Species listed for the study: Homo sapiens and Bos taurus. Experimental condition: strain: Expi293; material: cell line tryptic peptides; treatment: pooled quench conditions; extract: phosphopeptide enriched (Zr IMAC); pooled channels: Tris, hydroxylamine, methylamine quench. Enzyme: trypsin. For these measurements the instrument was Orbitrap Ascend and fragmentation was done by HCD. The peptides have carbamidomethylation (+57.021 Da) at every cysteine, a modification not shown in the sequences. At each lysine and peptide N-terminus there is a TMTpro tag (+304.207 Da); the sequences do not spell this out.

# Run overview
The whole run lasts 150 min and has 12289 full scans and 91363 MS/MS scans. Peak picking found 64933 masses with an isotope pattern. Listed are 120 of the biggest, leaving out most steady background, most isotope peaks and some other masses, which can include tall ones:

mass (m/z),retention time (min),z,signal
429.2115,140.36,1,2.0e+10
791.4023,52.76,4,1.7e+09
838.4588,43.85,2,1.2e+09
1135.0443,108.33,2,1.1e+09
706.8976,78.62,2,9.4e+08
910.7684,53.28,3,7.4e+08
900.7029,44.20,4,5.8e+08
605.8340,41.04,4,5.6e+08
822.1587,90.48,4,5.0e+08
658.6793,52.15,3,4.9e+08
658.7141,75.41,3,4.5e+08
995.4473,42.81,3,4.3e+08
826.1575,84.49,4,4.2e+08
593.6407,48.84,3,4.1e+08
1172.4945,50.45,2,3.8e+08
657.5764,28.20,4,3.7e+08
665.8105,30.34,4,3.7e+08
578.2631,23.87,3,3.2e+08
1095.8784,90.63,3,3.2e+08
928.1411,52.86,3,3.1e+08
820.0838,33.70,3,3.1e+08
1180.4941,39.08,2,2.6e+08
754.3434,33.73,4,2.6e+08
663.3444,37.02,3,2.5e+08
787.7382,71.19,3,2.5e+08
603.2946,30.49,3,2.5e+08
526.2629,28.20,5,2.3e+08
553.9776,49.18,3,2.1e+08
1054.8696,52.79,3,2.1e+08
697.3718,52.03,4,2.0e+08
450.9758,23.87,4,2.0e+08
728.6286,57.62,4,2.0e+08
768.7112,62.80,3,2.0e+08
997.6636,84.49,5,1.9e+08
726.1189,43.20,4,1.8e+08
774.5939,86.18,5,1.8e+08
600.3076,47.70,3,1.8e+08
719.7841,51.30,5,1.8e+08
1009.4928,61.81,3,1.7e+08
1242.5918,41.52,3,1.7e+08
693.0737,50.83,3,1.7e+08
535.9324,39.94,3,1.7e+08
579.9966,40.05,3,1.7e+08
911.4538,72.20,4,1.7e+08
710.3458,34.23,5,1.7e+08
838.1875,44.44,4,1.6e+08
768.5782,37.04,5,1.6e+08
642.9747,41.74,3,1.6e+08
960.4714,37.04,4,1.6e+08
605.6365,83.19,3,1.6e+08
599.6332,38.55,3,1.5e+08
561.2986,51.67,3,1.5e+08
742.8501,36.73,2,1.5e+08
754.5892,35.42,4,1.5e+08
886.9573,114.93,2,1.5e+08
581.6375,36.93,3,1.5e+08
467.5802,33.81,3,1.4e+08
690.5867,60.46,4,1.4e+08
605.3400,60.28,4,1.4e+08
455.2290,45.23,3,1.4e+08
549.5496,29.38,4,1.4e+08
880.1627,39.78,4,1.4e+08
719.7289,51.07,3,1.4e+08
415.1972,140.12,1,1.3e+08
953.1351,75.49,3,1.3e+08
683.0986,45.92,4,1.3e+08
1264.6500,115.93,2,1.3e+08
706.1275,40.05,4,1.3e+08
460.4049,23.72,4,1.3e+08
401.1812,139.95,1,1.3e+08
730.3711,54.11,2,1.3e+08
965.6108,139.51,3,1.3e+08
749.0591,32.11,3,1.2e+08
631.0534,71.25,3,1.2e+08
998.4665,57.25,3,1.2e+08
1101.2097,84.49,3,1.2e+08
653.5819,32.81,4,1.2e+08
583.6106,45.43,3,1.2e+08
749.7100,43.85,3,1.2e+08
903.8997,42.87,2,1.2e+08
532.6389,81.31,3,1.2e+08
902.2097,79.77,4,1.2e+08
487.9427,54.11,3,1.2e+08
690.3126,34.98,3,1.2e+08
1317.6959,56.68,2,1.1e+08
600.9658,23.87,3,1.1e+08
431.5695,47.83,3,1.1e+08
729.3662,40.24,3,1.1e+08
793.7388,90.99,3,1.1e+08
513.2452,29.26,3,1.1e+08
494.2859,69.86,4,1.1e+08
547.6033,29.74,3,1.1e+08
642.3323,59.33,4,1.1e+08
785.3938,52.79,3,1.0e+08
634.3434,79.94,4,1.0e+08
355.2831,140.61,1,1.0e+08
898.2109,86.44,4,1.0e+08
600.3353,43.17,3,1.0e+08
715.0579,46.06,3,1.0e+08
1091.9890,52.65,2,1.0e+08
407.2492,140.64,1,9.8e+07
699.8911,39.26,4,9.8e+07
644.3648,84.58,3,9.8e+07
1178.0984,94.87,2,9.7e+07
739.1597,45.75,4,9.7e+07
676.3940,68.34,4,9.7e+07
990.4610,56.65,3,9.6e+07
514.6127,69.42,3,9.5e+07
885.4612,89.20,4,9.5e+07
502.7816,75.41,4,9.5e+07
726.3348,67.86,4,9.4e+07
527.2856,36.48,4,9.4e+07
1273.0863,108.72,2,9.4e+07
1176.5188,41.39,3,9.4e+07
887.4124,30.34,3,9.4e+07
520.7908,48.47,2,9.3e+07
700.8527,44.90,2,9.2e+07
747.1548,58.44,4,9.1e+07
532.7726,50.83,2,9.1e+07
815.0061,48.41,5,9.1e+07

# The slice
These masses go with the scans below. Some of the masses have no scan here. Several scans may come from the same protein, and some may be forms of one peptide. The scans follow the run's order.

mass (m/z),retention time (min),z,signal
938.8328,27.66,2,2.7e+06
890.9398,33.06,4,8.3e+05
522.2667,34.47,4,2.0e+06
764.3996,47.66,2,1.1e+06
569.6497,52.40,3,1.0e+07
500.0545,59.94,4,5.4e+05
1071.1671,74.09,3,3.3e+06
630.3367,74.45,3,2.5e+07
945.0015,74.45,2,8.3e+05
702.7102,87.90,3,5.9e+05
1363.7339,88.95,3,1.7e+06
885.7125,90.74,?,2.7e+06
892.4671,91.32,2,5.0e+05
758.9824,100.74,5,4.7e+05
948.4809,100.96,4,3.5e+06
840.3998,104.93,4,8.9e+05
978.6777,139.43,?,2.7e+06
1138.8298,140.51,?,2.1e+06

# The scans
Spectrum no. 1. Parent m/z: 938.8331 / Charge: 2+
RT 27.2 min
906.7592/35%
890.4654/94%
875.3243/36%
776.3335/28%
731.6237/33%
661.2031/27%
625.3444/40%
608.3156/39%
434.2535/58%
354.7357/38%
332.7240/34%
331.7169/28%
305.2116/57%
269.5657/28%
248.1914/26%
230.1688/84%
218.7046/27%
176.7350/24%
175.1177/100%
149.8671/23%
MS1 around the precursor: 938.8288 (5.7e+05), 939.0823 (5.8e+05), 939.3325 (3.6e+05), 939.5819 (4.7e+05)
Sequence: no reliable match

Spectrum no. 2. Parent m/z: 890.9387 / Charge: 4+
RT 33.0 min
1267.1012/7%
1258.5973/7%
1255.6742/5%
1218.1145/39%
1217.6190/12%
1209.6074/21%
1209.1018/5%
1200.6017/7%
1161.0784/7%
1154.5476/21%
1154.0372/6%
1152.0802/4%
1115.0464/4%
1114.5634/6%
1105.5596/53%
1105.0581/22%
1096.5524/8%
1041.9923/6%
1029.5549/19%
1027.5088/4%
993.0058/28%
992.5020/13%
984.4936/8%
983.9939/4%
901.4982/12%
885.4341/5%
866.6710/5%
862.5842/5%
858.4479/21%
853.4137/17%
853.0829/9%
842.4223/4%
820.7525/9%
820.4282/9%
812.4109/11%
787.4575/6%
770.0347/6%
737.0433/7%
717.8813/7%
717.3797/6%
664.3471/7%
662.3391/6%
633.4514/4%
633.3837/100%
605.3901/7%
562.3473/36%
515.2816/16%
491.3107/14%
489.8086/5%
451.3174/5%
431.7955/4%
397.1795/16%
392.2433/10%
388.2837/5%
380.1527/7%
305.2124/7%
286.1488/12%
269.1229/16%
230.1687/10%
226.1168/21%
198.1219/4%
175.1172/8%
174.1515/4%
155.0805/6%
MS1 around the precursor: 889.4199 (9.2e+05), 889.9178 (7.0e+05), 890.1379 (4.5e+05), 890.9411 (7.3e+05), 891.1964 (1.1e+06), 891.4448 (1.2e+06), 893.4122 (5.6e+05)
Sequence: SVAAPGNQPQPQPQQQS[Phospho]PEDDDRKVR
Certainty: near certain
Other possibilities: nothing close
Protein: Basic leucine zipper transcriptional factor ATF-like 3 (BATF3, Q9NR55)
Peak labels: b4 = 633.3837; y16-H3PO4++ iso1 = 1105.5596; b3 = 562.3473; y14-H3PO4++ iso1 = 993.0058; y16-H3PO4++ = 1105.0581; int. APG = 226.1168; b8 = 1029.5549; int. PGN = 269.1229; int. PGNQ = 397.1795; b2 = 491.3107; y14-H3PO4++ = 992.5020; b7 = 901.4982; y18-H3PO4++ = 1217.6190; b1 = 392.2433; y1 = 175.1172; tag ion = 305.2124; a4 = 605.3901; y9++ iso1 = 717.8813; b6 = 787.4575; y9++ = 717.3797; y16++ = 1154.0372; y4 = 862.5842; y4++ = 431.7955

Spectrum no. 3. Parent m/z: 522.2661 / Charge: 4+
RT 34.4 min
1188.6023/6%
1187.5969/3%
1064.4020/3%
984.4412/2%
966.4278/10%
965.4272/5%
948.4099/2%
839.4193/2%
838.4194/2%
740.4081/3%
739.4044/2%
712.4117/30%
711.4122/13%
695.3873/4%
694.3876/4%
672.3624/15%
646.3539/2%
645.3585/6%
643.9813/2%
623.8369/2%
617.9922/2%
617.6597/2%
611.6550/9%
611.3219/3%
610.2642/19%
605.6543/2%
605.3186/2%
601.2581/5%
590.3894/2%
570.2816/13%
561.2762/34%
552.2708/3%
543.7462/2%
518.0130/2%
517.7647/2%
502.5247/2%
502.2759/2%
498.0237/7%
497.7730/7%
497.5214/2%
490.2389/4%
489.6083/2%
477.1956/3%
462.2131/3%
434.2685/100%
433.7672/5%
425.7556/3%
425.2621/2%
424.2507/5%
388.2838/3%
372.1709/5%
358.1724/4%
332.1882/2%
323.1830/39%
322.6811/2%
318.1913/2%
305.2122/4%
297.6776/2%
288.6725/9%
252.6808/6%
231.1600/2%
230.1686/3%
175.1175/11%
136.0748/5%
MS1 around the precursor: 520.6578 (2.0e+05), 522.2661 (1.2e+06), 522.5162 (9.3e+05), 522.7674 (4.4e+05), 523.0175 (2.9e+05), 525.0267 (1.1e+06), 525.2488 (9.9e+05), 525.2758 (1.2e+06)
Sequence: RDS[Phospho]PTYDPYKR
Certainty: near certain
Other possibilities: nothing close
Protein: CLK4-associating serine/arginine rich protein (CLASRP, Q8N2M8)
Peak labels: y4++ = 434.2685; b3-H3PO4++ = 323.1830; b7-H3PO4++ = 561.2762; b7++ = 610.2642; y8++ = 672.3624; y1 = 175.1175; b2++ = 288.6725; parent-H3PO4++++ iso1 = 498.0237; parent-H3PO4++++ = 497.7730; b3-H3PO4 = 645.3585; imm(Y) = 136.0748; b3++ = 372.1709; b7-H2O++ = 601.2581; tag ion = 305.2122; y4-NH3++ = 425.7556; b5-H2O++ = 462.2131; int. PTYD = 477.1956; y2-NH3 = 590.3894; y7++ = 623.8369; b1++ = 231.1600; b6-H2O++ = 543.7462; parent-H2O++++ = 517.7647; parent-NH3++++ = 518.0130

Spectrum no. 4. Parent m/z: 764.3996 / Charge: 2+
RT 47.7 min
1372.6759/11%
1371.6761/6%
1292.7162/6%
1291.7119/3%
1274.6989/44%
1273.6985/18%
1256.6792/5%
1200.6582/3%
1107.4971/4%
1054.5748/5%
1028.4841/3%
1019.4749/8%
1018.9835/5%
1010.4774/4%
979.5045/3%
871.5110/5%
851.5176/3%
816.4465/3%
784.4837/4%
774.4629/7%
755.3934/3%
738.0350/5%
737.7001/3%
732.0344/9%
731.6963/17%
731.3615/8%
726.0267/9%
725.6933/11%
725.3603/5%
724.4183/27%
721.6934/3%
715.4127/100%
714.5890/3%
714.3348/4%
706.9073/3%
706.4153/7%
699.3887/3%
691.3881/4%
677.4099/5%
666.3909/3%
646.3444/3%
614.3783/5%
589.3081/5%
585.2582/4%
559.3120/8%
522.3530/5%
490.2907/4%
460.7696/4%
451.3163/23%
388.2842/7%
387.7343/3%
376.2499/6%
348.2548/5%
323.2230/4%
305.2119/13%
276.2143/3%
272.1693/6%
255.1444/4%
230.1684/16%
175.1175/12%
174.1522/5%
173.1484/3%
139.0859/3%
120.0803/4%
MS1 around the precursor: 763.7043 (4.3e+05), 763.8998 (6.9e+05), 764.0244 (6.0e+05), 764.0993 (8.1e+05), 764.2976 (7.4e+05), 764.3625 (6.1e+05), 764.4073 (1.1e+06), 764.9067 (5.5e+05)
Sequence: ANS[Phospho]SGLYK
Certainty: near certain
Other possibilities: nothing close
Protein: Zinc finger protein 639 (ZNF639, Q9UID6)
Peak labels: parent-H3PO4++ = 715.4127; y1 = 451.3163; tag ion = 305.2119; b3-H3PO4 = 559.3120; b1 = 376.2499; y5 = 871.5110; y7-H3PO4 = 1054.5748; y2 = 614.3783; a1 = 348.2548; b2 = 490.2907; y4 = 784.4837; parent-H2O++ = 755.3934; b6-H3PO4 = 816.4465; b7-H3PO4 = 979.5045; b4-H3PO4 = 646.3444

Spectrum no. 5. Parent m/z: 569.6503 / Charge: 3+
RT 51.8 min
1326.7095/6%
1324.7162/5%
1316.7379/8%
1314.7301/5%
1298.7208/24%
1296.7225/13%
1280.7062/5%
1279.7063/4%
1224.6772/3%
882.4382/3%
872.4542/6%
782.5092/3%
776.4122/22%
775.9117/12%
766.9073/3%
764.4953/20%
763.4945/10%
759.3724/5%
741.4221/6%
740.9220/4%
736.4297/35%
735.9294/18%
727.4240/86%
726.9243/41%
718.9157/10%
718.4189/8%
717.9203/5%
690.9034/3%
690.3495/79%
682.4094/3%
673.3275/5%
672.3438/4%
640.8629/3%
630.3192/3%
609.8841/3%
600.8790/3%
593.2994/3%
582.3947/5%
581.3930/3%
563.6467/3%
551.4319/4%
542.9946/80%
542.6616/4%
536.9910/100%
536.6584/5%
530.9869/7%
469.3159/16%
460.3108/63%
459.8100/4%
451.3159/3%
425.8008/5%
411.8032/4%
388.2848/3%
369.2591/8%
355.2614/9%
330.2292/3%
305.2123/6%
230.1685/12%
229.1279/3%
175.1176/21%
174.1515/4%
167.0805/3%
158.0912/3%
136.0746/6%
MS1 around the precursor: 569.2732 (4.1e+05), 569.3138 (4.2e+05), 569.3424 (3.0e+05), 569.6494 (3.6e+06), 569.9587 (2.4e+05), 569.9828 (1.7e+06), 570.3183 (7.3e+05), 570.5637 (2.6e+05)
Sequence: KIS[Phospho]PPSYAR
Certainty: near certain
Other possibilities: nothing close
Protein: CLK4-associating serine/arginine rich protein (CLASRP, Q8N2M8)
Peak labels: parent-H3PO4+++ = 536.9910; y6 = 690.3495; b3-H3PO4++ = 460.3108; b6 = 1298.7208; y1 = 175.1176; b1++ = 369.2591; y8-H3PO4 = 872.4542; imm(Y) = 136.0746; tag ion = 305.2123; b2++ = 425.8008; b6-H2O = 1280.7062; y7-H3PO4 = 759.3724; y6-NH3 = 673.3275; y6-H2O = 672.3438; b7-H3PO4++ = 682.4094; parent-H2O+++ = 563.6467; y2-NH3 = 229.1279; y5 = 593.2994; y1-NH3 = 158.0912; b6-H3PO4++ = 600.8790; b6-H2O++ = 640.8629

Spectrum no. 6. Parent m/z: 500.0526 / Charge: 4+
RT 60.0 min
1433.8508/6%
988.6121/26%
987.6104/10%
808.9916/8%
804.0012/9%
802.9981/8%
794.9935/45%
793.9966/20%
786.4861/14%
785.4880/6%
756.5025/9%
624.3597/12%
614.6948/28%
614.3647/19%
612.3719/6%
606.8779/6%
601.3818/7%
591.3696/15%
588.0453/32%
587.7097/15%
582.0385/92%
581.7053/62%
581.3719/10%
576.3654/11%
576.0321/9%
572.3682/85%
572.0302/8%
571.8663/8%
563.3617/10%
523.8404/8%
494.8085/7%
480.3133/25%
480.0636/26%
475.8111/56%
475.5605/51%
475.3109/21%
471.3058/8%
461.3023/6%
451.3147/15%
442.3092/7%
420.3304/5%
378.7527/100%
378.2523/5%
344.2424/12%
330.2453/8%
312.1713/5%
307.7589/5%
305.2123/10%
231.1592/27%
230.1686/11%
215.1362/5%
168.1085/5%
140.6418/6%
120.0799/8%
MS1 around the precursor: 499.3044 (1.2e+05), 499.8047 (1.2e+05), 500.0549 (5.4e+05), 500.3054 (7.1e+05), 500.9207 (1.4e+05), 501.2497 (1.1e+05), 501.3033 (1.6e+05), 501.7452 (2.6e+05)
Sequence: RLIS[Phospho]PYKK
Certainty: near certain
Other possibilities: nothing close
Protein: Histone acetyltransferase type B catalytic subunit (HAT1, O14929)
Peak labels: b4-H3PO4++ = 378.7527; y4++ = 572.3682; parent-H3PO4++++ iso1 = 475.8111; parent-H3PO4++++ = 475.5605; b1++ = 231.1592; y1 = 451.3147; b3++ = 344.2424; tag ion = 305.2123; b4-H3PO4 = 756.5025; y3++ = 523.8404; y2++ = 442.3092; y5-H3PO4++ = 606.8779

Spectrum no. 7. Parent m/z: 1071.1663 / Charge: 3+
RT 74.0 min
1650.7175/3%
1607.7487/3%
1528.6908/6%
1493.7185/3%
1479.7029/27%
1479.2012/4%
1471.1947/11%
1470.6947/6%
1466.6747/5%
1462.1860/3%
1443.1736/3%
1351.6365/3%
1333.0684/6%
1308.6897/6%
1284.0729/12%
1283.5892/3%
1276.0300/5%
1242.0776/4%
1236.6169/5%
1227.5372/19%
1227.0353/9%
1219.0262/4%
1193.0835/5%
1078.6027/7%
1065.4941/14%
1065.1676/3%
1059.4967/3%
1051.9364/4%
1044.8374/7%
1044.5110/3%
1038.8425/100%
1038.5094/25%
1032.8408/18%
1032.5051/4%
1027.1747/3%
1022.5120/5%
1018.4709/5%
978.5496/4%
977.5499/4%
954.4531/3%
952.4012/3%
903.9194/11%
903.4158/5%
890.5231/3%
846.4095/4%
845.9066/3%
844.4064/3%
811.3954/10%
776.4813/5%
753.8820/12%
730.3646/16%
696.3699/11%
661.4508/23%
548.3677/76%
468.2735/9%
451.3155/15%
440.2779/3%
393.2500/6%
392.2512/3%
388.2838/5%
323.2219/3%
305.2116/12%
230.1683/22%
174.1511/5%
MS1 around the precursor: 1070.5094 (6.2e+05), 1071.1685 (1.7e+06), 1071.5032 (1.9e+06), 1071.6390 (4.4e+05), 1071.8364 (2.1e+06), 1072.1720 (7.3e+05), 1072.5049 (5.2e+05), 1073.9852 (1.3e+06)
Sequence: YFDNKDDDS[Phospho]DTETSNDLPK
Certainty: near certain
Other possibilities: nothing close
Protein: Zinc finger protein 639 (ZNF639, Q9UID6)
Peak labels: y2 = 548.3677; parent-H3PO4+++ = 1038.5094; y3 = 661.4508; b16-H3PO4++ iso1 = 1227.5372; b3 = 730.3646; y1 = 451.3155; parent-NH3+++ = 1065.4941; b7++ = 753.8820; tag ion = 305.2116; b6++ = 696.3699; b8++ = 811.3954; b16-H3PO4++ = 1227.0353; b1 = 468.2735; y7 = 1078.6027; y9 = 1308.6897; b16++ = 1276.0300; y4 = 776.4813; b10-H3PO4++ = 903.4158; b12-H3PO4++ = 1018.4709; b9-H3PO4++ iso1 = 846.4095; y6 iso1 = 978.5496; y6 = 977.5499; b9-H3PO4++ = 845.9066; b17-H3PO4++ = 1283.5892; b4 = 844.4064; b10++ = 952.4012; y5 = 890.5231; parent-H2O+++ = 1065.1676; y12-H3PO4 = 1607.7487; a1 = 440.2779

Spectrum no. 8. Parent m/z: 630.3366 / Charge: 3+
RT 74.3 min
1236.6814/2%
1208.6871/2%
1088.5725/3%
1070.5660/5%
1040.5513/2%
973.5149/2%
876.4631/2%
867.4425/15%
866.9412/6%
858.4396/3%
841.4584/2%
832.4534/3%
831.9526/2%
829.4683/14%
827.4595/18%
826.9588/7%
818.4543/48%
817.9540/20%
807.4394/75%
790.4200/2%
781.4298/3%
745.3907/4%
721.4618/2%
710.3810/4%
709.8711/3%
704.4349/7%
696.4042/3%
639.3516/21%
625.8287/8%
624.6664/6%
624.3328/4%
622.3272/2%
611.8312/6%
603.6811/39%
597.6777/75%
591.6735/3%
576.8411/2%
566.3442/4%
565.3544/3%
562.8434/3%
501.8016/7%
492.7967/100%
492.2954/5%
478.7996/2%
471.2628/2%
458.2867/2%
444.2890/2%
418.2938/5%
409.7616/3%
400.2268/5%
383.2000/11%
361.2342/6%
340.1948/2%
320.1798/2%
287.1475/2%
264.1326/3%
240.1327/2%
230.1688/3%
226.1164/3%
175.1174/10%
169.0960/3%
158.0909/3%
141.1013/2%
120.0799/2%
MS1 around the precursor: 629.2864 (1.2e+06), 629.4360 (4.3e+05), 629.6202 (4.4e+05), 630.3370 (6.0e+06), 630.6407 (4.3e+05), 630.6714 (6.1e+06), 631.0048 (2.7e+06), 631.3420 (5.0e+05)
Sequence: LFRPPS[Phospho]PAPAAPGAR
Certainty: near certain
Other possibilities: nothing close
Protein: Threonylcarbamoyl-AMP synthase (YRDC, Q86U90)
Peak labels: b6-H3PO4++ = 492.7967; parent-H3PO4+++ = 597.6777; y9 = 807.4394; y7 = 639.3516; y4-NH3 = 383.2000; y1 = 175.1174; b8++ = 625.8287; b3-NH3 = 704.4349; b3++ = 361.2342; parent-NH3+++ = 624.6664; y4 = 400.2268; b1 = 418.2938; y12-H3PO4 = 1070.5660; parent-H2O+++ = 624.3328; b11++ = 745.3907; y8 = 710.3810; b11-H3PO4++ = 696.4042; int. APG = 226.1164; y1-NH3 = 158.0909; b4++ = 409.7616; b10++ = 709.8711; int. PA = 169.0960; y5 = 471.2628; y7++ = 320.1798; b3 = 721.4618; int. APA = 240.1327; y11-H3PO4 = 973.5149; b5++ = 458.2867; y9-NH3 = 790.4200; imm(F) = 120.0799; y7-NH3 = 622.3272; int. PA-CO = 141.1013; b8-H3PO4++ = 576.8411; y10-H3PO4 = 876.4631

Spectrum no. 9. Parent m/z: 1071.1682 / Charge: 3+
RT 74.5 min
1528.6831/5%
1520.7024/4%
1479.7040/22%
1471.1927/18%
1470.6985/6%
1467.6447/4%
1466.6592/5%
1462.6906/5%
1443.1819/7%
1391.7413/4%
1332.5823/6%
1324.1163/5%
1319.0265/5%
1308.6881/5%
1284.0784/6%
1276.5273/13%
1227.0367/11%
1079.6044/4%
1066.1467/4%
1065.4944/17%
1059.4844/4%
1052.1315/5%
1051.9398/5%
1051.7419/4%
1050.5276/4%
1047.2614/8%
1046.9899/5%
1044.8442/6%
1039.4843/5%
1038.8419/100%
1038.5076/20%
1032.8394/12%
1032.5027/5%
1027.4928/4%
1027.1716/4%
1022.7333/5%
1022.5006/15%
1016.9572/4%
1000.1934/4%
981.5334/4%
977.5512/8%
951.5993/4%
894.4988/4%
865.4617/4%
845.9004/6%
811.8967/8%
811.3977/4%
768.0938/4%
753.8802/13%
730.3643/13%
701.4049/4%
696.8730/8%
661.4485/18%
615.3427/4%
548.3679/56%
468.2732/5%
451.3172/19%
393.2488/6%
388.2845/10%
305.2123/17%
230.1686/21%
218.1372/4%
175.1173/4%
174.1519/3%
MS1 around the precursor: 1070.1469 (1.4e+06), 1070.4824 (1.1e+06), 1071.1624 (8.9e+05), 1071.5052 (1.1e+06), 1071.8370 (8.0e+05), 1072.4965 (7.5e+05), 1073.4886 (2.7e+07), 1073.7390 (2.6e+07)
The same precursor as scan 7 and at about the same time. Shared peaks include that scan's b3, b7++, b8++, y1, y2, y3, y6 and y9.
Sequence: YFDNKDDDS[Phospho]DTETSNDLPK
Certainty: very likely
Other possibilities: nothing close
Protein: Zinc finger protein 639 (ZNF639, Q9UID6)
Peak labels: y2 = 548.3679; parent-H3PO4+++ = 1038.5076; y1 = 451.3172; y3 = 661.4485; tag ion = 305.2123; parent-NH3+++ = 1065.4944; b3 = 730.3643; b7++ = 753.8802; b16-H3PO4++ = 1227.0367; y6 = 977.5512; b8++ iso1 = 811.8967; b17++ = 1332.5823; b9-H3PO4++ = 845.9004; b1 = 468.2732; y9 = 1308.6881; b8++ = 811.3977; b6 = 1391.7413; b2 = 615.3427

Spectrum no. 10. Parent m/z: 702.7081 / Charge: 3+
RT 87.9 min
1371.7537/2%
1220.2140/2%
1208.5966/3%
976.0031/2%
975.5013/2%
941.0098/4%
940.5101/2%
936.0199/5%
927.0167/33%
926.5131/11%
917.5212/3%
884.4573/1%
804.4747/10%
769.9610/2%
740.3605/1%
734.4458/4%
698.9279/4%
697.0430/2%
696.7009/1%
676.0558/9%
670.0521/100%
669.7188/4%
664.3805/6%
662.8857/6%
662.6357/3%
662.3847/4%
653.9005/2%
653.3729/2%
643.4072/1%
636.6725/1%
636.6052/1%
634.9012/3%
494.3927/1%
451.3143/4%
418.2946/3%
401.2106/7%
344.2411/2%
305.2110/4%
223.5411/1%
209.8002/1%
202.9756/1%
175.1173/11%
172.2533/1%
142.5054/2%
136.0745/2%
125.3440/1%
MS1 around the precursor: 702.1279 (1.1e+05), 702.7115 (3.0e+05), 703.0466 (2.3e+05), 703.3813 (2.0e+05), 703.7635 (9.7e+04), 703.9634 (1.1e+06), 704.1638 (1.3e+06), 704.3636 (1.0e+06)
Sequence: LLRLPGSGAVQAAS[Phospho]PER
Certainty: near certain
Other possibilities: nothing close
Protein: Threonylcarbamoyl-AMP synthase (YRDC, Q86U90)
Peak labels: parent-H3PO4+++ = 670.0521; y1 = 175.1173; b14-H3PO4++ = 804.4747; y3 = 401.2106; b12++ = 734.4458; b11++ = 698.9279; tag ion = 305.2110; b10++ = 634.9012; b1 = 418.2946; y13-H3PO4 = 1208.5966; b16-H3PO4++ = 917.5212; parent-NH3+++ = 697.0430; b3++ = 344.2411; b13++ = 769.9610; y7-H3PO4 = 740.3605

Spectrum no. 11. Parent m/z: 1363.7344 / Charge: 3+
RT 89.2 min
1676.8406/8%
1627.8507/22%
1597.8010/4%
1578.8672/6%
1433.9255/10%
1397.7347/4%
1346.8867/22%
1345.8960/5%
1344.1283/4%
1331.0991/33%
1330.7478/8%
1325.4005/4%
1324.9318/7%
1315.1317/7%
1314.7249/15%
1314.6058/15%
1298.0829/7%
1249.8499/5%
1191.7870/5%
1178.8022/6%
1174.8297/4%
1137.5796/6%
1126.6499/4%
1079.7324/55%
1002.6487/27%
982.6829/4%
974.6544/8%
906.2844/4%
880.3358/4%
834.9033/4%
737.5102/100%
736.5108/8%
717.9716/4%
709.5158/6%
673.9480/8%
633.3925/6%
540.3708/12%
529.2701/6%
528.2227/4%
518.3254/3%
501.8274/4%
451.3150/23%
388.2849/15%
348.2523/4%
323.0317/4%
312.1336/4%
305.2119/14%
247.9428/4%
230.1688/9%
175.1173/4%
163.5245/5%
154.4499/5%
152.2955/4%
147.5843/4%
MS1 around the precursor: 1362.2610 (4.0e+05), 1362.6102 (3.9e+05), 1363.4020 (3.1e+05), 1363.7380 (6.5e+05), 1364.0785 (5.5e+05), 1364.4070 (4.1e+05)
Sequence: not identified

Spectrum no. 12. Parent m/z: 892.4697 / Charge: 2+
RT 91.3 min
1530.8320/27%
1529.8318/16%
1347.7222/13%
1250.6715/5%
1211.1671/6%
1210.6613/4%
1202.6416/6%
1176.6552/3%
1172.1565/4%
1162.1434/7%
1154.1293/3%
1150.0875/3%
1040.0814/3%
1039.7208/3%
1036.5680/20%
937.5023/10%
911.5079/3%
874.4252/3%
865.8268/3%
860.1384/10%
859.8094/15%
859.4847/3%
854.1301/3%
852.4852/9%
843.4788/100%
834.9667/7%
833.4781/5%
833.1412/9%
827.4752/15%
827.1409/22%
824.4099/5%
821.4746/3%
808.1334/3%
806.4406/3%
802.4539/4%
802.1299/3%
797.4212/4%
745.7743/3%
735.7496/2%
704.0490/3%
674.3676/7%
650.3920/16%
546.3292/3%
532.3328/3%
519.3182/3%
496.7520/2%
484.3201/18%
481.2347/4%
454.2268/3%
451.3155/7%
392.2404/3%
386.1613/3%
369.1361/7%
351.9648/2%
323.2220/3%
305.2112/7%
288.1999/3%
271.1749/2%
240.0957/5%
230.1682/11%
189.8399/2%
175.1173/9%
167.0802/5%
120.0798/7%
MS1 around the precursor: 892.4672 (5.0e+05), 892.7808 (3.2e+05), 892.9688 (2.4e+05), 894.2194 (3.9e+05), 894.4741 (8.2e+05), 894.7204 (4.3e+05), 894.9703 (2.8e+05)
Sequence: NQNYLVPS[Phospho]PVLR
Certainty: near certain
Other possibilities: nothing close
Protein: Zinc finger protein 639 (ZNF639, Q9UID6)
Peak labels: parent-H3PO4++ = 843.4788; b6 = 1036.5680; y4 = 484.3201; y6-H3PO4 = 650.3920; b5 = 937.5023; y1 = 175.1173; tag ion = 305.2112; b8-H3PO4 = 1202.6416; b4 = 824.4099; a2 = 519.3182; y2 = 288.1999; y2-NH3 = 271.1749

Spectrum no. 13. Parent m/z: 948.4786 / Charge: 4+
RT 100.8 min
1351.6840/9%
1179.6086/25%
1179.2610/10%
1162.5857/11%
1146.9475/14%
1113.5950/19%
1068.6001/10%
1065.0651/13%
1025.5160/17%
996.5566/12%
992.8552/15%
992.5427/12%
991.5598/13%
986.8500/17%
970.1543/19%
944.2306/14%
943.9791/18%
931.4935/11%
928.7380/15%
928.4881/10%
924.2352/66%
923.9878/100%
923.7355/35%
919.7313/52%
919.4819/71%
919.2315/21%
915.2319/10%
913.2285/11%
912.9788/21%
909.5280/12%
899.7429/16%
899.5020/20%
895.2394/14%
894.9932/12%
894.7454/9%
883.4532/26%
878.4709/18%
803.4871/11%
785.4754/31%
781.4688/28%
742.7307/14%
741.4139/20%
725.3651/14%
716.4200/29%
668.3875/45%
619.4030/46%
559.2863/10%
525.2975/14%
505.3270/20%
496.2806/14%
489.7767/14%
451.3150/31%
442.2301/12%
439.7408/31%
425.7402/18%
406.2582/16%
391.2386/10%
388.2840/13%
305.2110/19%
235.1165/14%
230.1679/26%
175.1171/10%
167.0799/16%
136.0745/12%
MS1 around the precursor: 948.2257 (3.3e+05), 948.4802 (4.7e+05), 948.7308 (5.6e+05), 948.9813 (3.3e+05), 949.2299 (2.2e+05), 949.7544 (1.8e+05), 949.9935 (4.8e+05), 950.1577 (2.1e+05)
Sequence: AHLDHIPDYTPPLLTTIS[Phospho]PEQESDERK
Certainty: long shot
Other possibilities: AHLDHIPDYTPPLLTTISPEQES[Phospho]DERK (long shot); AHLDHIPDYT[Phospho]PPLLTTISPEQESDERK (long shot); AHLDHIPDYTPPLLT[Phospho]TISPEQESDERK (long shot)
These differ only in where the modification sits.
Protein: CLK4-associating serine/arginine rich protein (CLASRP, Q8N2M8), if the peptide is right
Peak labels under the best match: parent-H3PO4++++ = 923.9878; parent-H3PO4++++ iso1 = 924.2352; b5++ = 439.7408; y1 = 451.3150; b4 = 741.4139; tag ion = 305.2110; y17-H3PO4++ = 1113.5950; b5 = 878.4709; parent-H2O++++ = 943.9791; b10-H2O++ = 725.3651; b6++ = 496.2806; parent-NH3++++ = 944.2306; y16-H3PO4++ = 1065.0651; b6 = 991.5598; y8+++ = 442.2301; imm(Y) = 136.0745; y17++ = 1162.5857; y21-H3PO4++ = 1351.6840

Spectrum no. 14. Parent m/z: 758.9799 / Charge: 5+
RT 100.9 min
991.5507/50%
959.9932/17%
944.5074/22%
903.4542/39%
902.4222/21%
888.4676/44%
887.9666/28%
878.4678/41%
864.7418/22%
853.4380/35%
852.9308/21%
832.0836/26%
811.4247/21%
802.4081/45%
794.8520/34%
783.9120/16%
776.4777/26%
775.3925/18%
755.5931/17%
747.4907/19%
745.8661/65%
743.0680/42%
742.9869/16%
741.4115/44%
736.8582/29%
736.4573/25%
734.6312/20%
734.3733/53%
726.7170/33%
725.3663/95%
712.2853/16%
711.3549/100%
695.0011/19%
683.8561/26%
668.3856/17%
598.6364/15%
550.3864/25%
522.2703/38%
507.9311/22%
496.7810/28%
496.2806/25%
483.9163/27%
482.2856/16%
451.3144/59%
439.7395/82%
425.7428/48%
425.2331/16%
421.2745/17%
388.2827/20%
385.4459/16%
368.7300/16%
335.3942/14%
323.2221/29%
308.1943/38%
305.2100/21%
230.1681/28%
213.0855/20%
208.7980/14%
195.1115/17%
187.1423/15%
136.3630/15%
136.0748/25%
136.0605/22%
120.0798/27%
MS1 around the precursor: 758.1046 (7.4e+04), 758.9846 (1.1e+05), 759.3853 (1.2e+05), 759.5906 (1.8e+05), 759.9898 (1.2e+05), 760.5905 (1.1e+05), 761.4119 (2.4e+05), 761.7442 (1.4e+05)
Sequence: AHLDHIPDYTPPLLTTIS[Phospho]PEQESDERK
Certainty: very likely
Other possibilities: nothing close
Protein: CLK4-associating serine/arginine rich protein (CLASRP, Q8N2M8)
Peak labels: y9++ = 711.3549; b10-H2O++ = 725.3663; b5++ = 439.7395; y10-H3PO4++ = 745.8661; y1 = 451.3144; b10++ = 734.3733; b6 = 991.5507; y11-H3PO4++ = 802.4081; b4 = 741.4115; b13++ iso1 = 888.4676; b5 = 878.4678; y13-H3PO4++ = 903.4542; b11+++ = 522.2703; int. PPL = 308.1943; y12-H3PO4++ iso1 = 853.4380; y10++ = 794.8520; b13++ = 887.9666; b6++ iso1 = 496.7810; b9++ = 683.8561; imm(Y) = 136.0748; b6++ = 496.2806; y3 = 736.4573; b14++ = 944.5074; tag ion = 305.2100; y12-H3PO4++ = 852.9308; int. PD = 213.0855; y17+++ = 775.3925; y14-H3PO4++ = 959.9932; int. PP = 195.1115; int. PPLL = 421.2745; y3++ = 368.7300

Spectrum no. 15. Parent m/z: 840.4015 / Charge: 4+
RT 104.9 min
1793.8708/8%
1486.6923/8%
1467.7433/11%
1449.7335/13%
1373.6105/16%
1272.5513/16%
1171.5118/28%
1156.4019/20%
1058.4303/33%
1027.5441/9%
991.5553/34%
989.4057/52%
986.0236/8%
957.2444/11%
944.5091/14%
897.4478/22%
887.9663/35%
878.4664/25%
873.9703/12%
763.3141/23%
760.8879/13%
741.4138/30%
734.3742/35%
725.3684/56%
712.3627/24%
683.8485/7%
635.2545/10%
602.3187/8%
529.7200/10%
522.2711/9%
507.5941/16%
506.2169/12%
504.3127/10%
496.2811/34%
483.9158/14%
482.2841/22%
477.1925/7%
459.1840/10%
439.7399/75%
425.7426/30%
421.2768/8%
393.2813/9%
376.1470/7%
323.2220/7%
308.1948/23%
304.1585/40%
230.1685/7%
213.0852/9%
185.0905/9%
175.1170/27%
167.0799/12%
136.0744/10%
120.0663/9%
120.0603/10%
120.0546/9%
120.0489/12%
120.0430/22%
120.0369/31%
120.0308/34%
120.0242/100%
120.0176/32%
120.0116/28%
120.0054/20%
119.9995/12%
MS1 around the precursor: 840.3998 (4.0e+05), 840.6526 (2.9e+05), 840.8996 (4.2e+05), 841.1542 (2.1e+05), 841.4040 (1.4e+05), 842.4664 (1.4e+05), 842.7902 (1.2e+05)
Relative to scan 14, the neutral mass is about 432.29 Da lighter. The peaks in common include scan 14's b5++, b6, b6++, b9++, b10++, b11+++, b13++ and b14++.
Sequence: AHLDHIPDYTPPLLTTIS[Phospho]PEQESDER
Certainty: near certain
Other possibilities: nothing close
Protein: CLK4-associating serine/arginine rich protein (CLASRP, Q8N2M8)
Peak labels: b5++ = 439.7399; b10-H2O++ = 725.3684; y8 = 989.4057; y2 = 304.1585; b13++ = 887.9663; b10++ = 734.3742; b6 = 991.5553; b6++ = 496.2811; y9-H3PO4 = 1058.4303; b4 = 741.4138; y10-H3PO4 = 1171.5118; y1 = 175.1170; b5 = 878.4664; y6 = 763.3141; int. PPL = 308.1948; y16-H3PO4++ = 897.4478; y9 = 1156.4019; y12-H3PO4 = 1373.6105; y11-H3PO4 = 1272.5513; b14++ = 944.5091; b10-H2O = 1449.7335; y4 = 506.2169; b10 = 1467.7433; y5 = 635.2545; imm(Y) = 136.0744; y9-H3PO4++ = 529.7200; int. PD-CO = 185.0905; int. PD = 213.0852; b11+++ = 522.2711; y13-H3PO4 = 1486.6923; int. PPLL = 421.2768; y16-H3PO4 = 1793.8708; b8++ = 602.3187; b15-H2O++ = 986.0236; int. PDY = 376.1470; b9++ = 683.8485; int. PDYT = 477.1925

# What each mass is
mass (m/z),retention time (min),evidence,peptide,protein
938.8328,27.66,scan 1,unknown,-
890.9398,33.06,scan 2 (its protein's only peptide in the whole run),SVAAPGNQPQPQPQQQS[Phospho]PEDDDRKVR,BATF3 (rests on one peptide)
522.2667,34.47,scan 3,RDS[Phospho]PTYDPYKR,CLASRP
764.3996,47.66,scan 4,ANS[Phospho]SGLYK,ZNF639
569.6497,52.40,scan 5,KIS[Phospho]PPSYAR,CLASRP
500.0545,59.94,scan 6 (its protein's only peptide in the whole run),RLIS[Phospho]PYKK,HAT1 (rests on one peptide)
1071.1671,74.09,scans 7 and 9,YFDNKDDDS[Phospho]DTETSNDLPK,ZNF639
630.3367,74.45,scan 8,LFRPPS[Phospho]PAPAAPGAR,YRDC
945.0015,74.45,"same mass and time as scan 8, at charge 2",LFRPPS[Phospho]PAPAAPGAR,YRDC
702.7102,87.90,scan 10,LLRLPGSGAVQAAS[Phospho]PER,YRDC
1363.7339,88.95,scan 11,unknown,-
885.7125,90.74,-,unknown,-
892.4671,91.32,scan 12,NQNYLVPS[Phospho]PVLR,ZNF639
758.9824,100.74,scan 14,AHLDHIPDYTPPLLTTIS[Phospho]PEQESDERK,CLASRP
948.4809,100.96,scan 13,AHLDHIPDYTPPLLTTIS[Phospho]PEQESDERK (only a guess),"CLASRP, if the peptide is right"
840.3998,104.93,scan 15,AHLDHIPDYTPPLLTTIS[Phospho]PEQESDER,CLASRP
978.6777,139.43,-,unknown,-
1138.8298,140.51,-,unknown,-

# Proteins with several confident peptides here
- Scans 3, 5, 14 and 15: 4 peptides of CLK4-associating serine/arginine rich protein (CLASRP, Q8N2M8). These scans cover residues 84-110 and 283-302 of its 674 residues. Scan 13 may belong here too.
- Scans 4, 7, 9 and 12: 3 peptides of Zinc finger protein 639 (ZNF639, Q9UID6). These scans cover residues 52-70, 81-92 and 198-205 of its 485 residues.
- Scans 8 and 10: 2 peptides of Threonylcarbamoyl-AMP synthase (YRDC, Q86U90). These scans cover residues 32-63 of its 279 residues.